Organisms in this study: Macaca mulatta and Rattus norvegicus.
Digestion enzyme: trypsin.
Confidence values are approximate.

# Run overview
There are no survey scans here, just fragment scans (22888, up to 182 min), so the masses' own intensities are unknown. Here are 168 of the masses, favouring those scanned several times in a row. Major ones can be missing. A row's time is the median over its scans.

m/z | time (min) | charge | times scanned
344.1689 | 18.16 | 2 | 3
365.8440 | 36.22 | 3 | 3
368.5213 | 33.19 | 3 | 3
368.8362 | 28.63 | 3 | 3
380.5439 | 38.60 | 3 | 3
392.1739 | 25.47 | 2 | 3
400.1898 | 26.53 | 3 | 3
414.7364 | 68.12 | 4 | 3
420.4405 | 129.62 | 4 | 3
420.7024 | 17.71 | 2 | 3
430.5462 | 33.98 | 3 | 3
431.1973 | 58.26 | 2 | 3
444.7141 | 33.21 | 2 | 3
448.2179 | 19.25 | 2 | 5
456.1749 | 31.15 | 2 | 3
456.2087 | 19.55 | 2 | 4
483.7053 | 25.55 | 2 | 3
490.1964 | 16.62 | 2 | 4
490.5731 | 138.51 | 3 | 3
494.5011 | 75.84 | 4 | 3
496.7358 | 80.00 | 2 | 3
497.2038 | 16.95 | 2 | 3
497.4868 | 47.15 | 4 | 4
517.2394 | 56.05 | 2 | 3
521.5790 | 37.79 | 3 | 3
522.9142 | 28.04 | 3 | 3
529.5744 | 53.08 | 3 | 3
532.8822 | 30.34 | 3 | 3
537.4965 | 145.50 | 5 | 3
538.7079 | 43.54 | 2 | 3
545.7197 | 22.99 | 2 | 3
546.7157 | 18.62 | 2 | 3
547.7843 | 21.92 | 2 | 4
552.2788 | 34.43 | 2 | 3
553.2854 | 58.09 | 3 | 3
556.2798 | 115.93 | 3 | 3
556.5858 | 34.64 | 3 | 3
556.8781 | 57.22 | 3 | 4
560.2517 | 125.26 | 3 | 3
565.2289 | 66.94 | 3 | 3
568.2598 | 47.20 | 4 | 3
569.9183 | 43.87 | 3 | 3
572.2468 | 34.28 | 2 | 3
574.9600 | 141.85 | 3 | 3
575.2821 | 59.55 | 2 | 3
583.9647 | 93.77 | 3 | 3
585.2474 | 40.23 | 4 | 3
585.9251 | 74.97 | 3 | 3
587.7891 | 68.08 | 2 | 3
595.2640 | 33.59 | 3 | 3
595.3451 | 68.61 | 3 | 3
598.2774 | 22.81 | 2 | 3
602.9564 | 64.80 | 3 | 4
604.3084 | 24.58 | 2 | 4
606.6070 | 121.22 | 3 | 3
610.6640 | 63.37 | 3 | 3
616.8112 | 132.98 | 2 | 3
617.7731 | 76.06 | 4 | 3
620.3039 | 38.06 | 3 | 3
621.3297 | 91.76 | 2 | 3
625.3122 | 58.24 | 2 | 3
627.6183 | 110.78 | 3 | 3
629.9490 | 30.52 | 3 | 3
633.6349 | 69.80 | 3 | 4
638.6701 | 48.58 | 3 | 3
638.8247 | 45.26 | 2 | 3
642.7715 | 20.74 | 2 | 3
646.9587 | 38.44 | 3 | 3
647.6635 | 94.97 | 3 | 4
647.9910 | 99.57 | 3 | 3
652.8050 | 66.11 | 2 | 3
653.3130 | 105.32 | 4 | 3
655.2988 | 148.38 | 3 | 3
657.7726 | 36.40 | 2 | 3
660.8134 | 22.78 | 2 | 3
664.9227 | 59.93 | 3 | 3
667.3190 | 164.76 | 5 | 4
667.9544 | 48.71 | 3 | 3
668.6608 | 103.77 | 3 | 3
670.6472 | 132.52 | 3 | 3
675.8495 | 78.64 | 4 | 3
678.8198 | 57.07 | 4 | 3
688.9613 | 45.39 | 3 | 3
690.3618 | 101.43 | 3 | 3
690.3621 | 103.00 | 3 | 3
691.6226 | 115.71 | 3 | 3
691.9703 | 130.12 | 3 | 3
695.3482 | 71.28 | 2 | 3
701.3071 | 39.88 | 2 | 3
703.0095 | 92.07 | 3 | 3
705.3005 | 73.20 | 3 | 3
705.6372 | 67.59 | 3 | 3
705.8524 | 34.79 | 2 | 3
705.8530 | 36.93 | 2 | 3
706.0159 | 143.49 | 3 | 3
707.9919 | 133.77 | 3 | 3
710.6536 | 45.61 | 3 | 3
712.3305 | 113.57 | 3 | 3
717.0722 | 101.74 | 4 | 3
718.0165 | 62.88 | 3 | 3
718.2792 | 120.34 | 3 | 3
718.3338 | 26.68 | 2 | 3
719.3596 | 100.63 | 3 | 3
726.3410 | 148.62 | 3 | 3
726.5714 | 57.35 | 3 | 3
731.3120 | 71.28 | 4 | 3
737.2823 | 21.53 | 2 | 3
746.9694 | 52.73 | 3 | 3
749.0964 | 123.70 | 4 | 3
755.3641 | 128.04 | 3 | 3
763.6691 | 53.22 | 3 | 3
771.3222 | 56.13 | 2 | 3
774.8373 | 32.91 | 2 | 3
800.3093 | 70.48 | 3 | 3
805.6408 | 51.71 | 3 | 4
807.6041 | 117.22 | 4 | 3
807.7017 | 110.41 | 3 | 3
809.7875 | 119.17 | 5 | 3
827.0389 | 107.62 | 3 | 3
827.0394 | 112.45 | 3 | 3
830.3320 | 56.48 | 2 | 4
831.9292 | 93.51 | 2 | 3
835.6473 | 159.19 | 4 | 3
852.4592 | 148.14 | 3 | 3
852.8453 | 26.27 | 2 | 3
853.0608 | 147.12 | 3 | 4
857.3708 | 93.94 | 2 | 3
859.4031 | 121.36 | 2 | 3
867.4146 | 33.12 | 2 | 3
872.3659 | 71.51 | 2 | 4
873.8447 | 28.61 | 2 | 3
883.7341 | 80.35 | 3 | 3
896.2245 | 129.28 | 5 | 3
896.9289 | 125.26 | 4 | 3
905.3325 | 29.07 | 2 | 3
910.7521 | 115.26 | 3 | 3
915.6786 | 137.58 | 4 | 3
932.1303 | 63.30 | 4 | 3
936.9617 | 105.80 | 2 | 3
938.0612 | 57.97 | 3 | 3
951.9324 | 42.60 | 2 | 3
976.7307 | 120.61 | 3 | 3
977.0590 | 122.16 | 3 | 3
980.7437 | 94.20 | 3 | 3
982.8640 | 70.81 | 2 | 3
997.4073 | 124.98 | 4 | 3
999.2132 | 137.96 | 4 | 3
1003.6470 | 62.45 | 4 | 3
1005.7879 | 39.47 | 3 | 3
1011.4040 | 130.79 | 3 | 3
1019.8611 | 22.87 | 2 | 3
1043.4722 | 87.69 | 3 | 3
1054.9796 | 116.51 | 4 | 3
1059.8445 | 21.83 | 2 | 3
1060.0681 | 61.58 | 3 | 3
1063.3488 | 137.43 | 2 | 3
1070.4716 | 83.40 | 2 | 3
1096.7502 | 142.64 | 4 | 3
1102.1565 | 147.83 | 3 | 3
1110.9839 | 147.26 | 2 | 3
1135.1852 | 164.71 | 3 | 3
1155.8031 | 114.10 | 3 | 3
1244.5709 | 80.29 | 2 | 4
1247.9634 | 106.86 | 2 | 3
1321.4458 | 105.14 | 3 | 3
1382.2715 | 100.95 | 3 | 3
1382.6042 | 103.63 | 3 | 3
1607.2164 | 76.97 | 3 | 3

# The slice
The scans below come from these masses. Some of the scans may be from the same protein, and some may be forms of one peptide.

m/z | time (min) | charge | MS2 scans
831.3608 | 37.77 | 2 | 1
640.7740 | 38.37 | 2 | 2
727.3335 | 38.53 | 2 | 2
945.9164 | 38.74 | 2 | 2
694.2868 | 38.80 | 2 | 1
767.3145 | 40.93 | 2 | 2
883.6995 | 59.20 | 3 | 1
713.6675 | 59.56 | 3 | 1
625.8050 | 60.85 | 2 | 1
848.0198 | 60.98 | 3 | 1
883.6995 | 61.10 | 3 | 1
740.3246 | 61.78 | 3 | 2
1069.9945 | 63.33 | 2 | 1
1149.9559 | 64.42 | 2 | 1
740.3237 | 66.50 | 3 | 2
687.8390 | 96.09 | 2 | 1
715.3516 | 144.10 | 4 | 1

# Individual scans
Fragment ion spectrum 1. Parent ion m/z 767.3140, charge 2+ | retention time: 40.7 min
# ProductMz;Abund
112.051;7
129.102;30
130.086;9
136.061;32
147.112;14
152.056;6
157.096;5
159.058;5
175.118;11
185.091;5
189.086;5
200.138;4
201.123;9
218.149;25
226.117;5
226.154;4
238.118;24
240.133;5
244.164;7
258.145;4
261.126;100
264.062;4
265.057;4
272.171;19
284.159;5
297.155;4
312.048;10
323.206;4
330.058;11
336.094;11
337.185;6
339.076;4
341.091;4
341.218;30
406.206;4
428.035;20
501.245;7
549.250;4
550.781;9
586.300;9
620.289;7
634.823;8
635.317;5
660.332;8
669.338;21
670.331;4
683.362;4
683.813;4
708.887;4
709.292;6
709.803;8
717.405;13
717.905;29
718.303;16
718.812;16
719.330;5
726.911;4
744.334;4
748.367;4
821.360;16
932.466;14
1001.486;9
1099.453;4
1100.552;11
Best hit: S(ph)PAVS(ph)PSKASEDAK (99%)
Protein: Beta-adducin (Add2, Q05764, Rattus norvegicus)
Peak labels:
- 129.102: y1-H2O
- 130.086: y1-NH3
- 147.112: y1
- 200.138: y2-H2O
- 201.123: y2-NH3
- 218.149: y2
- 238.118: b3-H3PO4
- 265.057: b2
- 336.094: b3
- 337.185: b4-H3PO4
- 501.245: y10-H3PO4²⁺
- 549.250: y5
- 550.781: y11-H3PO4²⁺
- 586.300: y12-H3PO4²⁺
- 620.289: y6
- 634.823: y13-H3PO4²⁺
- 683.813: y13²⁺
- 932.466: y9
- 1001.486: y10-H3PO4
- 1099.453: y10
- 1100.552: y11-H3PO4

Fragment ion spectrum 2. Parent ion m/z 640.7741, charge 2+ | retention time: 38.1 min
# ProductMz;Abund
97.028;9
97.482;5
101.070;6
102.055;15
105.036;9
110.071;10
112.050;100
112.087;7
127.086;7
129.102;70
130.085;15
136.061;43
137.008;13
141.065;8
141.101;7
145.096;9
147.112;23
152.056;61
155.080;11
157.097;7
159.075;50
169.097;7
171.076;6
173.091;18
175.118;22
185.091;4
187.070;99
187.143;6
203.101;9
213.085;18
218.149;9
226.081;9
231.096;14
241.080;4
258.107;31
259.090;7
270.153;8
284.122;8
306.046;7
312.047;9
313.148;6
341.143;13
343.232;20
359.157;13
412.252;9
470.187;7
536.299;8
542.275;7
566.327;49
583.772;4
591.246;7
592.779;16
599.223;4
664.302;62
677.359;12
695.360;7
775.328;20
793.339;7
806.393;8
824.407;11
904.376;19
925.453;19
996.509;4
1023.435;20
Best hit: DAATEEPGS(ph)PVK (99%)
Protein: Beta-adducin (Add2, Q05764, Rattus norvegicus)
Peak labels:
- 102.055: Imm-E
- 127.086: int. PG-CO
- 129.102: y1-H2O
- 130.085: y1-NH3
- 145.096: int. AT-CO
- 147.112: y1
- 155.080: int. PG
- 159.075: a2
- 173.091: int. AT
- 187.070: b2
- 203.101: int. TE-CO
- 213.085: int. TE-H2O
- 231.096: int. TE
- 241.080: int. EE-H2O
- 258.107: b3
- 259.090: int. EE
- 284.122: int. EPG
- 341.143: b4-H2O
- 343.232: y3
- 359.157: b4
- 412.252: y4-H3PO4
- 470.187: b5-H2O
- 566.327: y6-H3PO4
- 599.223: b6-H2O
- 664.302: y6
- 775.328: y7-H2O
- 793.339: y7
- 824.407: y8-H3PO4
- 904.376: y8-H2O
- 925.453: y9-H3PO4
- 1023.435: y9

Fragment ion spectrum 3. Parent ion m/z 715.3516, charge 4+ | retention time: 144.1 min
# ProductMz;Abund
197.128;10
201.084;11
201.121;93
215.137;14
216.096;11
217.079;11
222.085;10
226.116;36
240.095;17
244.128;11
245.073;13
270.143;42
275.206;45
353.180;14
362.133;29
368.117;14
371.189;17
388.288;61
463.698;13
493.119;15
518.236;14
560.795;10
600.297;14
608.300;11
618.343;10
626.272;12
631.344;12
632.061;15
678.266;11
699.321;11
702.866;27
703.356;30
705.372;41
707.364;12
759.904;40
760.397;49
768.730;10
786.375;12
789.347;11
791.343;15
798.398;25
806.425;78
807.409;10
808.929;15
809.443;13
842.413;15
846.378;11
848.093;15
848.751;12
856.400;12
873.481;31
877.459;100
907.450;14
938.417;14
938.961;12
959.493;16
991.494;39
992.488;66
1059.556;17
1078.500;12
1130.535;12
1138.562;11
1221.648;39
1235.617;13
Best hit: SLS(ph)TSGESLYHVLGLDKNATSDDIKK (50%) / SLSTSGES(ph)LYHVLGLDKNATSDDIKK (20%) / SLSTS(ph)GESLYHVLGLDKNATSDDIKK (5%)
The site of the modification is ambiguous.
Protein: DnaJ homolog subfamily C member 5 (Dnajc5, P60905, Rattus norvegicus), if the peptide is right
Peak labels (top candidate):
- 201.121: b2
- 270.143: b3-H3PO4
- 275.206: y2
- 368.117: b3
- 371.189: b4-H3PO4
- 388.288: y3
- 618.343: y5
- 702.866: y13²⁺
- 705.372: y6
- 707.364: b14-H3PO4²⁺
- 806.425: y7
- 808.929: y15²⁺
- 877.459: y8
- 991.494: y9

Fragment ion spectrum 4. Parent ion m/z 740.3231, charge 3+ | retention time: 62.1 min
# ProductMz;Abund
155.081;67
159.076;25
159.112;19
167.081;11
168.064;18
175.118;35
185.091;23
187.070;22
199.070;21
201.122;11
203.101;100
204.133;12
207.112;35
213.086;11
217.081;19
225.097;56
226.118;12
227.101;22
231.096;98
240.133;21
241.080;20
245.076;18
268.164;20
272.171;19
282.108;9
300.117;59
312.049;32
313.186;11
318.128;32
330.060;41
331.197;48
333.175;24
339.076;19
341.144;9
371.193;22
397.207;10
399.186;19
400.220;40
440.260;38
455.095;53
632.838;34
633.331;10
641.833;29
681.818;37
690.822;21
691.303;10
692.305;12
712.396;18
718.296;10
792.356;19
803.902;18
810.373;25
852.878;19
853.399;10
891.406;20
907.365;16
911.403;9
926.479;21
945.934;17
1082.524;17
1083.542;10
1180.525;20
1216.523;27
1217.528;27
Best hit: TESVTS(ph)GPLSPEGSPSKS(ph)PSK (35%) / TESVTSGPLS(ph)PEGSPSKS(ph)PSK (35%) / TESVT(ph)SGPLSPEGSPSKS(ph)PSK (10%)
The site of the modification is ambiguous.
Protein: Beta-adducin (Add2, Q05764, Rattus norvegicus), if the peptide is right
Peak labels (top candidate):
- 203.101: a2
- 213.086: b2-H2O
- 231.096: b2
- 268.164: int. GPL
- 300.117: b3-H2O
- 313.186: y3-H2O
- 318.128: b3
- 331.197: y3
- 399.186: b4-H2O
- 400.220: y4-H3PO4
- 641.833: y13-H3PO4²⁺
- 681.818: y13-H2O²⁺
- 690.822: y13²⁺
- 712.396: y7-H3PO4
- 792.356: y7-H2O
- 810.373: y7
- 852.878: b17-NH3²⁺
- 945.934: y19-H3PO4²⁺
- 1180.525: y11

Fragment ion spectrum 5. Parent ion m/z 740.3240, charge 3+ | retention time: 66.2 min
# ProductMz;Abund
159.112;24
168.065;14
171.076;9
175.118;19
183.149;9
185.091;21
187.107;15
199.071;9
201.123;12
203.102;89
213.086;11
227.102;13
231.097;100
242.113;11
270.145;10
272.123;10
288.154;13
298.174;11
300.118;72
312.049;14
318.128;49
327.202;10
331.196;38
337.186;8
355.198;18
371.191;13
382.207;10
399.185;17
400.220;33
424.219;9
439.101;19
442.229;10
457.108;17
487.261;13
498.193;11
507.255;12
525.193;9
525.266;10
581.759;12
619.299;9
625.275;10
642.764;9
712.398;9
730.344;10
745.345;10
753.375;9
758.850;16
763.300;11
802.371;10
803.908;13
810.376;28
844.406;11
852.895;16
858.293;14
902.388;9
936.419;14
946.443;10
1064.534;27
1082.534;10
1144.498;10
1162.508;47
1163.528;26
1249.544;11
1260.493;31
Best hit: TESVTSGPLSPEGS(ph)PSKS(ph)PSK (95%)
Protein: Beta-adducin (Add2, Q05764, Rattus norvegicus)
Peak labels:
- 159.112: int. SV-CO
- 185.091: int. SP
- 187.107: int. SV
- 201.123: int. VT
- 203.102: a2
- 213.086: b2-H2O
- 227.102: int. PE
- 231.097: b2
- 242.113: int. SGP
- 270.145: int. SVT-H2O
- 288.154: int. SVT
- 298.174: int. PLS
- 300.118: b3-H2O
- 318.128: b3
- 331.196: y3
- 355.198: int. SGPL
- 399.185: b4-H2O
- 400.220: y4-H3PO4
- 498.193: y4
- 581.759: y11-H3PO4²⁺
- 625.275: y12-H3PO4²⁺
- 712.398: y7-H3PO4
- 730.344: y14-H3PO4²⁺
- 758.850: y15-H3PO4²⁺
- 802.371: y16-H3PO4²⁺
- 810.376: y7
- 852.895: y17-H3PO4²⁺
- 936.419: y9-H3PO4
- 1162.508: y11-H3PO4
- 1249.544: y12-H3PO4
- 1260.493: y11

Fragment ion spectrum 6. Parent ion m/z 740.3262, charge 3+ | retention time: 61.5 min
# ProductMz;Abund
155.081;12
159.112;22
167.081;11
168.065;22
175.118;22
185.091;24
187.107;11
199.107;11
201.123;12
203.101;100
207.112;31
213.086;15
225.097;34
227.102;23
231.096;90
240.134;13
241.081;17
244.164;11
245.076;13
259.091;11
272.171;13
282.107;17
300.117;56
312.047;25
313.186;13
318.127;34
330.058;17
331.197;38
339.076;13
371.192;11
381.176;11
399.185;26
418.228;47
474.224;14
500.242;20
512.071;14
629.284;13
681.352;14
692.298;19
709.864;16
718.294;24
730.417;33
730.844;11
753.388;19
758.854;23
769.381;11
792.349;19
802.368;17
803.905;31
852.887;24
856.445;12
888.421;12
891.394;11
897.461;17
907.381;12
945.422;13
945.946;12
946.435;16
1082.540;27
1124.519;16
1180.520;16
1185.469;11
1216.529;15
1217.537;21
Same precursor as scan 5, but 5 min earlier. A modification may sit on another residue here, which would move the fragments between the two sites. The peaks in common include that scan's b2, b3 and y3.
Best hit: TESVTSGPLS(ph)PEGS(ph)PSKSPSK (85%)
Protein: Beta-adducin (Add2, Q05764, Rattus norvegicus)
Peak labels:
- 155.081: int. GP
- 159.112: int. SV-CO
- 167.081: int. PS-H2O
- 185.091: int. PS
- 187.107: int. SV
- 199.107: int. PE-CO
- 201.123: int. VT
- 203.101: a2
- 213.086: b2-H2O
- 227.102: int. PE
- 231.096: b2
- 300.117: b3-H2O
- 313.186: y3-H2O
- 318.127: b3
- 331.197: y3
- 399.185: b4-H2O
- 418.228: y4
- 758.854: y15-H3PO4²⁺
- 802.368: y16-H3PO4²⁺
- 852.887: y17-H3PO4²⁺
- 856.445: y9-H3PO4
- 945.946: y19-H3PO4²⁺
- 1082.540: y11-H3PO4
- 1180.520: y11

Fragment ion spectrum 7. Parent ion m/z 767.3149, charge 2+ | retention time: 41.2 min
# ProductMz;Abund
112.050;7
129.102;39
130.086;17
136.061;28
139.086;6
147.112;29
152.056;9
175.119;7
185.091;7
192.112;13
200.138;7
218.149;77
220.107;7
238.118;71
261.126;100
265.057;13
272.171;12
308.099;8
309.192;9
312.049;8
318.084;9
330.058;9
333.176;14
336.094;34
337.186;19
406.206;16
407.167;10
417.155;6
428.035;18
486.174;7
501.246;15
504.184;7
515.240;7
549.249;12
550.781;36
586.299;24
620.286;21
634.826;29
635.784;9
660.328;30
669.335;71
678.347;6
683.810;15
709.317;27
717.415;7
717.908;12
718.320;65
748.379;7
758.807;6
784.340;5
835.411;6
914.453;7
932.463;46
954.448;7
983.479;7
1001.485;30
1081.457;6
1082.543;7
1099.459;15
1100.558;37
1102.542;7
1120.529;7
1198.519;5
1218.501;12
Same precursor as scan 1. Recurring here: scan 1's b3, y1, y2, y5, y6, y9, y10 and y13²⁺.
Best hit: S(ph)PAVS(ph)PSKASEDAK (99%)
Protein: Beta-adducin (Add2, Q05764, Rattus norvegicus)
Peak labels:
- 129.102: y1-H2O
- 130.086: y1-NH3
- 147.112: y1
- 185.091: int. PS
- 200.138: y2-H2O
- 218.149: y2
- 238.118: b3-H3PO4
- 265.057: b2
- 308.099: a3
- 318.084: b3-H2O
- 333.176: y3
- 336.094: b3
- 337.186: b4-H3PO4
- 417.155: b4-H2O
- 501.246: y10-H3PO4²⁺
- 504.184: b5-H3PO4
- 549.249: y5
- 550.781: y11-H3PO4²⁺
- 586.299: y12-H3PO4²⁺
- 620.286: y6
- 634.826: y13-H3PO4²⁺
- 683.810: y13²⁺
- 718.320: prec-H3PO4²⁺
- 748.379: y7
- 835.411: y8
- 914.453: y9-H2O
- 932.463: y9
- 1001.485: y10-H3PO4
- 1081.457: y10-H2O
- 1099.459: y10
- 1100.558: y11-H3PO4
- 1198.519: y11
- 1218.501: b12-H3PO4

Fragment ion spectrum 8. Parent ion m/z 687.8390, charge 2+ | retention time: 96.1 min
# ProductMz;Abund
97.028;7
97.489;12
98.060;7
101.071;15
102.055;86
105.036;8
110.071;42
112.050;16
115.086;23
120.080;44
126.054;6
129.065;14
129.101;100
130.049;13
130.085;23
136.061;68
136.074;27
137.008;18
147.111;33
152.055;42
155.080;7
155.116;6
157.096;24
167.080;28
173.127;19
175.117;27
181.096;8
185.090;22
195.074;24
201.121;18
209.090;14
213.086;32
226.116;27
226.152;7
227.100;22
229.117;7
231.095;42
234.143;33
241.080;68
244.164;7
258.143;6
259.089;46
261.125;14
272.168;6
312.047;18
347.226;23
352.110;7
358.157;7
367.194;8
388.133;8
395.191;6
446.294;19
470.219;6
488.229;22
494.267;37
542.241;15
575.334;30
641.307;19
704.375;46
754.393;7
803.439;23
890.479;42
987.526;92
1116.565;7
Best hit: EEEPSVEEVLSK (99%)
Protein: a variant or close relative of Beta-adducin (Add2, Q05764, Rattus norvegicus)
Peak labels:
- 102.055: a1
- 129.101: y1-H2O
- 130.085: y1-NH3
- 147.111: y1
- 157.096: int. PS-CO
- 167.080: int. PS-H2O
- 173.127: int. LS-CO
- 185.090: int. PS
- 201.121: int. LS
- 209.090: int. EP-H2O
- 227.100: int. EP
- 229.117: int. VE
- 231.095: a2
- 234.143: y2
- 241.080: b2-H2O
- 259.089: b2
- 347.226: y3
- 358.157: int. VEE
- 388.133: b3
- 446.294: y4
- 494.267: y9²⁺
- 542.241: int. PSVEE
- 575.334: y5
- 641.307: int. PSVEEV
- 704.375: y6
- 803.439: y7
- 890.479: y8
- 987.526: y9
- 1116.565: y10

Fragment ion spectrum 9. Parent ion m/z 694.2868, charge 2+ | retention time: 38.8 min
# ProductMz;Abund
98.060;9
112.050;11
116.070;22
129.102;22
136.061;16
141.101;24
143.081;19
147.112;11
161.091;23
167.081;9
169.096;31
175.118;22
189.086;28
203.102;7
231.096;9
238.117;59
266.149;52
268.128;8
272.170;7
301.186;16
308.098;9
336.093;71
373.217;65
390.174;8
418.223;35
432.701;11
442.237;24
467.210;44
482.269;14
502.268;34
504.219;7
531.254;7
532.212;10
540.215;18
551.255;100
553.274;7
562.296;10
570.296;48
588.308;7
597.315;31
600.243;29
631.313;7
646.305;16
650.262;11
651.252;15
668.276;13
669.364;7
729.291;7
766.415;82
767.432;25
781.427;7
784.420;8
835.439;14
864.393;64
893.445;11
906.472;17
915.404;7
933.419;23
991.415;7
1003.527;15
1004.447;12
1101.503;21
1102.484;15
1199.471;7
Best hit: STPAS(ph)PVQS(ph)PTR (95%)
Protein: Beta-adducin (Add2, Q05764, Rattus norvegicus)
Peak labels:
- 141.101: int. PA-CO
- 161.091: a2
- 169.096: int. PA
- 175.118: y1
- 189.086: b2
- 268.128: b3-H2O
- 336.093: int. PAS(ph)
- 373.217: y3
- 432.701: y7²⁺
- 442.237: y4-H3PO4
- 467.210: y8-H3PO4²⁺
- 532.212: int. PAS(ph)PV
- 540.215: y4
- 551.255: y10-H3PO4²⁺
- 570.296: y5-H3PO4
- 600.243: y10²⁺
- 650.262: y5-H2O
- 651.252: y5-NH3
- 668.276: y5
- 669.364: y6-H3PO4
- 766.415: y7-H3PO4
- 864.393: y7
- 933.419: y8-H3PO4
- 1004.447: y9-H3PO4
- 1101.503: y10-H3PO4
- 1199.471: y10

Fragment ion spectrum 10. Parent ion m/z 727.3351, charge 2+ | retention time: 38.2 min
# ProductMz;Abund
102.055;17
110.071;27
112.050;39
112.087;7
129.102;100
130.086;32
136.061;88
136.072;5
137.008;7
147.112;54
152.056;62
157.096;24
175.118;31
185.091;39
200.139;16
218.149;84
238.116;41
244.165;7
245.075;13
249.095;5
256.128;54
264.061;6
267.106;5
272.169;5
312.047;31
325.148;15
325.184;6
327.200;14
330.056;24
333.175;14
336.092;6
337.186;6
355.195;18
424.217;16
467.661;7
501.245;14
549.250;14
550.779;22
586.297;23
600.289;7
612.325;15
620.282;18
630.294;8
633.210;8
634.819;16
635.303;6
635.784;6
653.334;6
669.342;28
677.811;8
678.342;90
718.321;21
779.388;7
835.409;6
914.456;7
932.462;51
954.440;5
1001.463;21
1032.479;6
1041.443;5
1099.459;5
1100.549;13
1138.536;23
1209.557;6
Against scan 1, this peptide measures about 79.96 Da lighter. Shared peaks include scan 1's y1, y2, y5, y6, y9 and y10.
Best hit: SPAVS(ph)PSKASEDAK (99%)
Protein: Beta-adducin (Add2, Q05764, Rattus norvegicus)
Peak labels:
- 102.055: Imm-E
- 129.102: y1-H2O
- 130.086: y1-NH3
- 147.112: y1
- 157.096: a2
- 185.091: b2
- 200.139: y2-H2O
- 218.149: y2
- 238.116: b3-H2O
- 245.075: int. ED
- 256.128: b3
- 327.200: a4
- 333.175: y3
- 337.186: b4-H2O
- 355.195: b4
- 424.217: b5-H3PO4
- 501.245: y10-H3PO4²⁺
- 549.250: y5
- 550.779: y11-H3PO4²⁺
- 586.297: y12-H3PO4²⁺
- 620.282: y6
- 634.819: y13-H3PO4²⁺
- 678.342: prec-H3PO4²⁺
- 718.321: prec-H2O²⁺
- 835.409: y8
- 914.456: y9-H2O
- 932.462: y9
- 1099.459: y10
- 1100.549: y11-H3PO4
- 1138.536: b12-H3PO4
- 1209.557: b13-H3PO4

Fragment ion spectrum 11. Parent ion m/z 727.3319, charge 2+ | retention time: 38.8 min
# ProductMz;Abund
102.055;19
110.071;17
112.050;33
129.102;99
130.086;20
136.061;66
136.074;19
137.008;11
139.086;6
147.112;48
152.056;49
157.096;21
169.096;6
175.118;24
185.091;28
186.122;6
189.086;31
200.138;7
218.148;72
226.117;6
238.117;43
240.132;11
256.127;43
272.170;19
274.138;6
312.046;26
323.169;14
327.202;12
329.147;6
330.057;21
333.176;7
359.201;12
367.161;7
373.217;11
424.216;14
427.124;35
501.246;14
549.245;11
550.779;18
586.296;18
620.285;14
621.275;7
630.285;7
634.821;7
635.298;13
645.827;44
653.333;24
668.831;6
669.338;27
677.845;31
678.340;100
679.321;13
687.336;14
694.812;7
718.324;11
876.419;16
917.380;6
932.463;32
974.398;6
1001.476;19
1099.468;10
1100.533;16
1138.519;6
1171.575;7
The same precursor as scan 10. Shared peaks include scan 10's b3, y1, y2, y3, y5, y6, y9 and y10.
Best hit: SPAVS(ph)PSKASEDAK (99%)
Protein: Beta-adducin (Add2, Q05764, Rattus norvegicus)
Peak labels:
- 102.055: Imm-E
- 129.102: y1-H2O
- 130.086: y1-NH3
- 147.112: y1
- 157.096: a2
- 169.096: int. PA
- 185.091: b2
- 200.138: y2-H2O
- 218.148: y2
- 238.117: b3-H2O
- 256.127: b3
- 333.176: y3
- 424.216: b5-H3PO4
- 501.246: y10-H3PO4²⁺
- 549.245: y5
- 550.779: y11-H3PO4²⁺
- 586.296: y12-H3PO4²⁺
- 620.285: y6
- 634.821: y13-H3PO4²⁺
- 678.340: prec-H3PO4²⁺
- 718.324: prec-H2O²⁺
- 932.463: y9
- 1001.476: y10-H3PO4
- 1099.468: y10

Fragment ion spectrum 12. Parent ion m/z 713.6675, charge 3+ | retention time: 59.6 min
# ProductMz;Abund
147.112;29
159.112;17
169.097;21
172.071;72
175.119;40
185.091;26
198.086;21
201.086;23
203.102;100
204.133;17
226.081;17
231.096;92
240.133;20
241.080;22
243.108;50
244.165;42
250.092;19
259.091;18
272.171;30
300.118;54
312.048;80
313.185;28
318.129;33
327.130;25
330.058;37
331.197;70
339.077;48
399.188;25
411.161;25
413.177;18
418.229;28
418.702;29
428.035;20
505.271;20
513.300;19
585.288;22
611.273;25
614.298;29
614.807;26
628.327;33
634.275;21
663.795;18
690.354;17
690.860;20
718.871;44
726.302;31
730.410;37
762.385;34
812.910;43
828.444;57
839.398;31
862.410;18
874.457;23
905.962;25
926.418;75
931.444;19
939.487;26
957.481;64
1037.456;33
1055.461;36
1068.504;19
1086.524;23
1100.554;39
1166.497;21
Relative to scan 5, the neutral mass is about 79.97 Da lighter. Recurring here: that scan's b2, b3 and y3. Shifted by that mass: that scan's y4 to 418.229, y7 to 730.410.
Best hit: TESVTSGPLS(ph)PEGSPSKSPSK (99%)
Protein: Beta-adducin (Add2, Q05764, Rattus norvegicus)
Peak labels:
- 147.112: y1
- 203.102: a2
- 231.096: b2
- 300.118: b3-H2O
- 313.185: y3-H2O
- 318.129: b3
- 331.197: y3
- 399.188: b4-H2O
- 418.229: y4
- 585.288: y12-H3PO4²⁺
- 634.275: y12²⁺
- 690.354: y14-H3PO4²⁺
- 690.860: y14-H3PO4²⁺+i
- 718.871: y15-H3PO4²⁺
- 730.410: y7
- 762.385: y16-H3PO4²⁺
- 812.910: y17-H3PO4²⁺
- 874.457: y9
- 905.962: y19-H3PO4²⁺
- 1100.554: y11

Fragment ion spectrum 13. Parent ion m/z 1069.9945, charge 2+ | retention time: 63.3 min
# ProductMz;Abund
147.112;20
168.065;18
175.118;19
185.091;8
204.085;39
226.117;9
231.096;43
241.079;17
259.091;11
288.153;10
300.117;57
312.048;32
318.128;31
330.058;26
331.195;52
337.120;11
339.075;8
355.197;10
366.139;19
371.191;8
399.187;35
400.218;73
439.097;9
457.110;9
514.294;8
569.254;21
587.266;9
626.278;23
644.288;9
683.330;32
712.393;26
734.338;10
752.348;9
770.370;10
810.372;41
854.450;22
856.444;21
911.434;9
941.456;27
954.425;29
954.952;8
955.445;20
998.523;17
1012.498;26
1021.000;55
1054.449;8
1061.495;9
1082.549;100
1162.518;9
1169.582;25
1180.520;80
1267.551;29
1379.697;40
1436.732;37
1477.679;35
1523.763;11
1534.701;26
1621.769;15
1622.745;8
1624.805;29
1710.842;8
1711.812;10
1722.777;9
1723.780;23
Same neutral mass as scan 12, at another charge, but 4 min later. A modification may sit on another residue here, which would move the fragments between the two sites. Shared peaks include scan 12's b2, b3, y1 and y3.
Best hit: TESVTSGPLSPEGSPSKS(ph)PSK (98%)
Protein: Beta-adducin (Add2, Q05764, Rattus norvegicus)
Peak labels:
- 147.112: y1
- 185.091: int. SP
- 231.096: b2
- 288.153: int. SVT
- 300.117: b3-H2O
- 318.128: b3
- 331.195: y3
- 355.197: int. SGPL
- 399.187: b4-H2O
- 400.218: y4-H3PO4
- 587.266: b6-H2O
- 644.288: b7-H2O
- 712.393: y7-H3PO4
- 810.372: y7
- 856.444: y9-H3PO4
- 911.434: y18²⁺
- 941.456: b10-H2O
- 954.425: y9
- 954.952: y19²⁺
- 1021.000: prec-H3PO4²⁺
- 1061.495: prec-NH3²⁺
- 1082.549: y11-H3PO4
- 1162.518: y11-H2O
- 1169.582: y12-H3PO4
- 1180.520: y11
- 1267.551: y12
- 1379.697: y14-H3PO4
- 1436.732: y15-H3PO4
- 1477.679: y14
- 1523.763: y16-H3PO4
- 1534.701: y15
- 1624.805: y17-H3PO4
- 1722.777: y17

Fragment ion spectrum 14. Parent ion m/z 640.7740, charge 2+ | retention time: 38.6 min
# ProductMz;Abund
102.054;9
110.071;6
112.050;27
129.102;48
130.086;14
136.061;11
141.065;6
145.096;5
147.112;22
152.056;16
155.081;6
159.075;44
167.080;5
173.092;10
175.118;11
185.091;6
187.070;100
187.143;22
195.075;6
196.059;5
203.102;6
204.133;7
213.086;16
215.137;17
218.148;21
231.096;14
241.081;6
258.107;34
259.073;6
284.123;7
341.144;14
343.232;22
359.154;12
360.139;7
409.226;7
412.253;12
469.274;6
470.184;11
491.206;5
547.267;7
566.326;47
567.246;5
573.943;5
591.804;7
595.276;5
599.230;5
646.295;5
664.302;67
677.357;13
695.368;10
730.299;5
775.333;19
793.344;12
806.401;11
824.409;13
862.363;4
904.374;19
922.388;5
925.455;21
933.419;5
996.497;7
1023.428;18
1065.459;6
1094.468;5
Same precursor as scan 2. The peaks in common include that scan's b2, b3, b4, y1, y3, y6, y7 and y9.
Best hit: DAATEEPGS(ph)PVK (99%)
Protein: Beta-adducin (Add2, Q05764, Rattus norvegicus)
Peak labels:
- 102.054: Imm-E
- 129.102: y1-H2O
- 130.086: y1-NH3
- 145.096: int. AT-CO
- 147.112: y1
- 155.081: int. PG
- 159.075: a2
- 173.092: int. AT
- 187.070: b2
- 203.102: int. TE-CO
- 213.086: int. TE-H2O
- 231.096: int. TE
- 258.107: b3
- 284.123: int. EPG
- 341.144: b4-H2O
- 343.232: y3
- 359.154: b4
- 360.139: int. TEE
- 412.253: y4-H3PO4
- 469.274: y5-H3PO4
- 470.184: b5-H2O
- 566.326: y6-H3PO4
- 567.246: y5
- 599.230: b6-H2O
- 646.295: y6-H2O
- 664.302: y6
- 695.368: y7-H3PO4
- 775.333: y7-H2O
- 793.344: y7
- 824.409: y8-H3PO4
- 904.374: y8-H2O
- 922.388: y8
- 925.455: y9-H3PO4
- 996.497: y10-H3PO4
- 1023.428: y9
- 1094.468: y10

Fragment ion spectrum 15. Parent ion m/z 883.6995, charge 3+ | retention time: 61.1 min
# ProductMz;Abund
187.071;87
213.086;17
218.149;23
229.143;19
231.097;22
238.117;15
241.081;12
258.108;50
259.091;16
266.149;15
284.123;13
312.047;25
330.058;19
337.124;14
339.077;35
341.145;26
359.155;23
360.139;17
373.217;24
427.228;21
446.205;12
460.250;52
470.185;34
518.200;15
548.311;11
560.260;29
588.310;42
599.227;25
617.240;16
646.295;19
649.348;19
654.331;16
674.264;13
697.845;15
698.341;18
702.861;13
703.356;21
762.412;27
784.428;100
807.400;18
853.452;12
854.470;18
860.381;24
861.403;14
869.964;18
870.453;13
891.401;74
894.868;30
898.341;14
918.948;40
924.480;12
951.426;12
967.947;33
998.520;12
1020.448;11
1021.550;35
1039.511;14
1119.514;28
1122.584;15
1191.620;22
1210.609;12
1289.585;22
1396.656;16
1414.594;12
Relative to scan 2, the neutral mass is about 1368.54 Da heavier. The peaks in common include scan 2's b2, b3 and b4.
Best hit: DAATEEPGS(ph)PVKS(ph)TPAS(ph)PVQSPTR (70%) / DAATEEPGS(ph)PVKST(ph)PAS(ph)PVQSPTR (25%)
The site of the modification is ambiguous.
Protein: Beta-adducin (Add2, Q05764, Rattus norvegicus)
Peak labels (top candidate):
- 187.071: b2
- 213.086: int. TE-H2O
- 231.097: int. TE
- 241.081: int. EE-H2O
- 258.108: b3
- 259.091: int. EE
- 284.123: int. EPG
- 341.145: b4-H2O
- 359.155: b4
- 360.139: int. TEE
- 373.217: y3
- 427.228: y8-H3PO4²⁺
- 460.250: y4
- 470.185: b5-H2O
- 518.200: int. PGS(ph)PV
- 560.260: y10²⁺
- 588.310: y5
- 599.227: b6-H2O
- 617.240: b6
- 646.295: int. PGS(ph)PVK
- 784.428: y7
- 807.400: y15-H3PO4²⁺
- 853.452: y8-H3PO4
- 924.480: y9-H3PO4
- 951.426: y8
- 967.947: y18-H3PO4²⁺
- 1119.514: y10
- 1122.584: y11-H3PO4
- 1289.585: y12-H3PO4

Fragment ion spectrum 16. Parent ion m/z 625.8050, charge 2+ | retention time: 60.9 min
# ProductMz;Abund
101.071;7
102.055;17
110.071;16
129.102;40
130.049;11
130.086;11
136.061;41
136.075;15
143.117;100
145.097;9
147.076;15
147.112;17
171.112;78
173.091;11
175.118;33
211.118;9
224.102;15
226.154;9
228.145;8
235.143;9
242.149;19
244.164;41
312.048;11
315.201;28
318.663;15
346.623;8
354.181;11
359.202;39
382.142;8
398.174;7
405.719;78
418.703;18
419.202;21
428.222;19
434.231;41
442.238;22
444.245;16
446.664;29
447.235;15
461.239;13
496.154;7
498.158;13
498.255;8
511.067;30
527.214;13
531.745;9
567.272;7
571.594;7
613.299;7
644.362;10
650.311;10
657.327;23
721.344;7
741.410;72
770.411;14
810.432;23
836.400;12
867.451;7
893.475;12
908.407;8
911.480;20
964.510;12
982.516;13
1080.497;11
Best hit: AVATS(ph)PSLEAPK (99%)
Protein: G protein regulated inducer of neurite outgrowth 2 (Gprin2, D3ZH78, Rattus norvegicus)
Peak labels:
- 102.055: Imm-E
- 129.102: y1-H2O
- 130.086: y1-NH3
- 143.117: a2
- 145.097: int. AT-CO
- 147.112: y1
- 171.112: b2
- 173.091: int. AT
- 226.154: y2-H2O
- 242.149: b3
- 244.164: y2
- 315.201: y3
- 405.719: y8-H3PO4²⁺
- 444.245: y4
- 498.255: int. PSLEA
- 531.745: y10-H2O²⁺
- 644.362: y6
- 741.410: y7
- 810.432: y8-H3PO4
- 908.407: y8
- 911.480: y9-H3PO4
- 982.516: y10-H3PO4
- 1080.497: y10

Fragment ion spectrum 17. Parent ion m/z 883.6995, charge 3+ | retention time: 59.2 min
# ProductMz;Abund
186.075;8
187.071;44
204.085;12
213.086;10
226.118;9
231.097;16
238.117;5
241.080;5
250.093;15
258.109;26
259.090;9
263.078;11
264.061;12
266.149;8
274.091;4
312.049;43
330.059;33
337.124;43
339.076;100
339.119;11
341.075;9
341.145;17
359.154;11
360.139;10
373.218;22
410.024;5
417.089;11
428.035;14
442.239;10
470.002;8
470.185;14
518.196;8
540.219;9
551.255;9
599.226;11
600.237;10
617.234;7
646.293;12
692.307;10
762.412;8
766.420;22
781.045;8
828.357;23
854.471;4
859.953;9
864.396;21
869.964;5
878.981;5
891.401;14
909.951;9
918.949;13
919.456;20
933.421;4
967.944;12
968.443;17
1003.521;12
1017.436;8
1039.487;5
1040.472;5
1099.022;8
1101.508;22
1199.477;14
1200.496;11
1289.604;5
Against scan 9, this peptide measures about 1261.52 Da heavier. Recurring here: scan 9's y3, y4, y7, y10 and y10²⁺.
Best hit: DAATEEPGS(ph)PVKSTPAS(ph)PVQS(ph)PTR (55%) / DAATEEPGSPVKST(ph)PAS(ph)PVQS(ph)PTR (15%) / DAATEEPGSPVKS(ph)TPAS(ph)PVQS(ph)PTR (10%)
The site of the modification is ambiguous.
Protein: Beta-adducin (Add2, Q05764, Rattus norvegicus), if the peptide is right
Peak labels (top candidate):
- 187.071: b2
- 258.109: b3
- 341.145: b4-H2O
- 359.154: b4
- 360.139: int. TEE
- 373.218: y3
- 442.239: y4-H3PO4
- 470.185: b5-H2O
- 518.196: int. PGS(ph)PV
- 540.219: y4
- 551.255: y10-H3PO4²⁺
- 599.226: b6-H2O
- 600.237: y10²⁺
- 617.234: b6
- 646.293: int. PGS(ph)PVK
- 766.420: y7-H3PO4
- 864.396: y7
- 933.421: y8-H3PO4
- 967.944: y18-H3PO4²⁺
- 968.443: y18-H3PO4²⁺+i
- 1101.508: y10-H3PO4
- 1199.477: y10
- 1289.604: y12-H3PO4

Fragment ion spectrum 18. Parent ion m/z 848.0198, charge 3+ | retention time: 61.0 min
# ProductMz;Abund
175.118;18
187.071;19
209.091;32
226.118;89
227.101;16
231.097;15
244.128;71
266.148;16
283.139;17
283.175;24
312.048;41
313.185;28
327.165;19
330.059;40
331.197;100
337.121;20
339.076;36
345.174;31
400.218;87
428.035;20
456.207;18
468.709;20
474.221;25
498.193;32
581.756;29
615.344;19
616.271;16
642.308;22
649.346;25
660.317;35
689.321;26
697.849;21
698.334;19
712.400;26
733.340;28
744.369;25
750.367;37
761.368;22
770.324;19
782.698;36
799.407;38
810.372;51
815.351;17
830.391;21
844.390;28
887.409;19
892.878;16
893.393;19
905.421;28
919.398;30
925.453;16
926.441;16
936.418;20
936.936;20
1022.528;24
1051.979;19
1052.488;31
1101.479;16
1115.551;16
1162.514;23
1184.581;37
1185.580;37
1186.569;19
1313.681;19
Against scan 5, this peptide measures about 323.09 Da heavier. Shared peaks include scan 5's y3, y4 and y7.
Best hit: DKTESVTSGPLS(ph)PEGS(ph)PSKS(ph)PSK (90%) / DKTESVTSGPLS(ph)PEGS(ph)PSKSPS(ph)K (5%)
The site of the modification is ambiguous.
Protein: Beta-adducin (Add2, Q05764, Rattus norvegicus)
Peak labels (top candidate):
- 187.071: int. EG
- 226.118: b2-H2O
- 227.101: b2-NH3
- 231.097: int. TE
- 244.128: b2
- 313.185: y3-H2O
- 327.165: b3-H2O
- 331.197: y3
- 345.174: b3
- 400.218: y4-H3PO4
- 456.207: b4-H2O
- 468.709: y9-H3PO4²⁺
- 474.221: b4
- 498.193: y4
- 581.756: y11-H3PO4²⁺
- 615.344: y6-H3PO4
- 642.308: b6-H2O
- 660.317: b6
- 712.400: y7-H3PO4
- 761.368: b7
- 770.324: y14-H3PO4²⁺
- 810.372: y7
- 815.351: prec-H3PO4³⁺
- 830.391: b8-H2O
- 887.409: b9-H2O
- 892.878: y17-H3PO4²⁺
- 905.421: b9
- 936.418: y9-H3PO4
- 1115.551: b11
- 1162.514: y11-H3PO4
- 1184.581: b12-H3PO4
- 1185.580: b12-H3PO4+i

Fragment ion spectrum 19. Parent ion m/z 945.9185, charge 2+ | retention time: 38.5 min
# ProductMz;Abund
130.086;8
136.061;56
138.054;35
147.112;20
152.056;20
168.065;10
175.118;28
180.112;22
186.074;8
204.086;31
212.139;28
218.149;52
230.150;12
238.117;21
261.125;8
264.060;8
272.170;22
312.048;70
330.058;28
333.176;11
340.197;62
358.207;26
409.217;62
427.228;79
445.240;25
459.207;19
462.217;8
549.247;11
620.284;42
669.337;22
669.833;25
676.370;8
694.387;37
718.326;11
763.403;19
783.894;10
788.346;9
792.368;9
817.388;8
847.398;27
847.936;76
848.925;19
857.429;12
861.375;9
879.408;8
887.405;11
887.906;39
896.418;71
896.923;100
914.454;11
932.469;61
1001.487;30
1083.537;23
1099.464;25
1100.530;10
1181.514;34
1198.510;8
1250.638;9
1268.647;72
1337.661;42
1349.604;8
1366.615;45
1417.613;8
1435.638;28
Against scan 7, this peptide measures about 357.21 Da heavier. Recurring here: that scan's y1, y2, y3, y5, y6, y9 and y10.
Best hit: AGTKS(ph)PAVS(ph)PSKASEDAK (99%)
Protein: Beta-adducin (Add2, Q05764, Rattus norvegicus)
Peak labels:
- 130.086: y1-NH3
- 147.112: y1
- 212.139: int. TK-H2O
- 218.149: y2
- 230.150: int. TK
- 333.176: y3
- 340.197: b4-H2O
- 358.207: b4
- 427.228: b5-H3PO4
- 462.217: y4
- 549.247: y5
- 620.284: y6
- 694.387: b8-H3PO4
- 718.326: y14-H3PO4²⁺
- 788.346: b16-H3PO4²⁺
- 792.368: b8
- 861.375: b9-H3PO4
- 896.923: prec-H3PO4²⁺
- 914.454: y9-H2O
- 932.469: y9
- 1001.487: y10-H3PO4
- 1099.464: y10
- 1181.514: y11-NH3
- 1268.647: y13-H3PO4
- 1349.604: y13-NH3
- 1366.615: y13
- 1435.638: y14-H3PO4

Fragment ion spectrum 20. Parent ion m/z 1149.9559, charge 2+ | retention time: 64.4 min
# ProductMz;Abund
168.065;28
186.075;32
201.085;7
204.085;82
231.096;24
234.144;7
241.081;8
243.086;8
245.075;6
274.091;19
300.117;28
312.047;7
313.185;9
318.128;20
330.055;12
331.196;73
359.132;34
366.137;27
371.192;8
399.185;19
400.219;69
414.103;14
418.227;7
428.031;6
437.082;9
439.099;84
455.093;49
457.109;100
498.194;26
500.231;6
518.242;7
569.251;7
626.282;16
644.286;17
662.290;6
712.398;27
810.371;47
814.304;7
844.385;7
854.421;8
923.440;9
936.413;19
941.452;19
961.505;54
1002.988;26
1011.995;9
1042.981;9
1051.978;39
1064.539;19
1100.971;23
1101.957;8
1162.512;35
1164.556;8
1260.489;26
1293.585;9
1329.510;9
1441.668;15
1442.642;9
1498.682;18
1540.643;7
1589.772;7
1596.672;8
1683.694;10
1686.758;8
Compared with scan 6, the neutral mass is about 79.94 Da heavier. The peaks in common include scan 6's b2, b3 and y3.
Best hit: TESVTSGPLS(ph)PEGS(ph)PSKS(ph)PSK (98%)
Protein: Beta-adducin (Add2, Q05764, Rattus norvegicus)
Peak labels:
- 231.096: b2
- 234.144: y2
- 300.117: b3-H2O
- 313.185: y3-H2O
- 318.128: b3
- 331.196: y3
- 399.185: b4-H2O
- 400.219: y4-H3PO4
- 498.194: y4
- 500.231: b5-H2O
- 518.242: b5
- 626.282: y5
- 644.286: b7-H2O
- 662.290: b7
- 712.398: y7-H3PO4
- 810.371: y7
- 854.421: b9-H2O
- 936.413: y9-H3PO4
- 941.452: b10-H3PO4
- 1100.971: prec-H3PO4²⁺
- 1162.512: y11-H3PO4
- 1260.489: y11
- 1329.510: y12-H3PO4
- 1596.672: y15-H3PO4
- 1683.694: y16-H3PO4

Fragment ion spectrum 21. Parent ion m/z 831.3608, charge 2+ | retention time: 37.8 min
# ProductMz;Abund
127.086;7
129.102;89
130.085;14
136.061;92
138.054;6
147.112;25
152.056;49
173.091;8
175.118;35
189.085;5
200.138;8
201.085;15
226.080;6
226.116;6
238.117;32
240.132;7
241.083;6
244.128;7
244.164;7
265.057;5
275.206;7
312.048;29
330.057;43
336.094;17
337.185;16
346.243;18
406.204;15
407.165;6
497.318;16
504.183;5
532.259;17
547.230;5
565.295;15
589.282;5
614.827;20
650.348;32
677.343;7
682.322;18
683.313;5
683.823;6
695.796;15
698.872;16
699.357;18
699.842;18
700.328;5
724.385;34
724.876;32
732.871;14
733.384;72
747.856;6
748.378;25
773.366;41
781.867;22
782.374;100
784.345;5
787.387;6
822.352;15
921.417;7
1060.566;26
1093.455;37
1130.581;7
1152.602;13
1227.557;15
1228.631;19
Compared with scan 7, the neutral mass is about 128.09 Da heavier. Recurring here: scan 7's b2, b3 and y1. Moved by the same mass: scan 7's y2 to 346.243 (y3 here), y5 to 677.343 (y6 here), y6 to 748.378 (y7 here), y9 to 1060.566 (y10 here), y10 to 1227.557 (y11 here).
Best hit: S(ph)PAVS(ph)PSKASEDAKK (99%)
Protein: Beta-adducin (Add2, Q05764, Rattus norvegicus)
Peak labels:
- 129.102: y1-H2O
- 130.085: y1-NH3
- 147.112: y1
- 238.117: b3-H3PO4
- 265.057: b2
- 275.206: y2
- 336.094: b3
- 337.185: b4-H3PO4
- 346.243: y3
- 504.183: b5-H3PO4
- 565.295: y11-H3PO4²⁺
- 614.827: y12-H3PO4²⁺
- 650.348: y13-H3PO4²⁺
- 677.343: y6
- 698.872: y14-H3PO4²⁺
- 747.856: y14²⁺
- 748.378: y7
- 782.374: prec-H3PO4²⁺
- 822.352: prec-H2O²⁺
- 1060.566: y10
- 1227.557: y11

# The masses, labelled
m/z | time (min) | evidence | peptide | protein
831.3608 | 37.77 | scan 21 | S(ph)PAVS(ph)PSKASEDAKK | Add2
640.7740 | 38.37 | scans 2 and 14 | DAATEEPGS(ph)PVK | Add2
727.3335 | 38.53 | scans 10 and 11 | SPAVS(ph)PSKASEDAK | Add2
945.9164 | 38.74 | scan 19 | AGTKS(ph)PAVS(ph)PSKASEDAK | Add2
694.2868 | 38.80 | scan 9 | STPAS(ph)PVQS(ph)PTR | Add2
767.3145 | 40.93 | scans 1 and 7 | S(ph)PAVS(ph)PSKASEDAK | Add2
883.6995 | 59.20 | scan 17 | DAATEEPGS(ph)PVKSTPAS(ph)PVQS(ph)PTR (uncertain) | Add2, if the peptide is right
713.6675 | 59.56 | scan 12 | TESVTSGPLS(ph)PEGSPSKSPSK | Add2
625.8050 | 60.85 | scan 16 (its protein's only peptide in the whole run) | AVATS(ph)PSLEAPK | Gprin2 (rests on one peptide)
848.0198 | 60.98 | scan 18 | DKTESVTSGPLS(ph)PEGS(ph)PSKS(ph)PSK (site uncertain) | Add2
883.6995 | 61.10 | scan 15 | DAATEEPGS(ph)PVKS(ph)TPAS(ph)PVQSPTR (site uncertain) | Add2
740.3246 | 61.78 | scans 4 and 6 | TESVTSGPLS(ph)PEGS(ph)PSKSPSK | Add2
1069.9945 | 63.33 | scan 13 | TESVTSGPLSPEGSPSKS(ph)PSK | Add2
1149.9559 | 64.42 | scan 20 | TESVTSGPLS(ph)PEGS(ph)PSKS(ph)PSK | Add2
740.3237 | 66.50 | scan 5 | TESVTSGPLSPEGS(ph)PSKS(ph)PSK | Add2
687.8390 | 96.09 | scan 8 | EEEPSVEEVLSK | a variant or close relative of Add2
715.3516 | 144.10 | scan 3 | SLS(ph)TSGESLYHVLGLDKNATSDDIKK (uncertain) | Dnajc5, if the peptide is right

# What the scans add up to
- Scans 1, 2, 5, 6, 7, 8, 9, 10, 11, 12, 13, 14, 15, 18, 19, 20 and 21: 9 peptides of Beta-adducin (Add2, Q05764, Rattus norvegicus) or of its close relatives. Scans 4 and 17 may belong here too.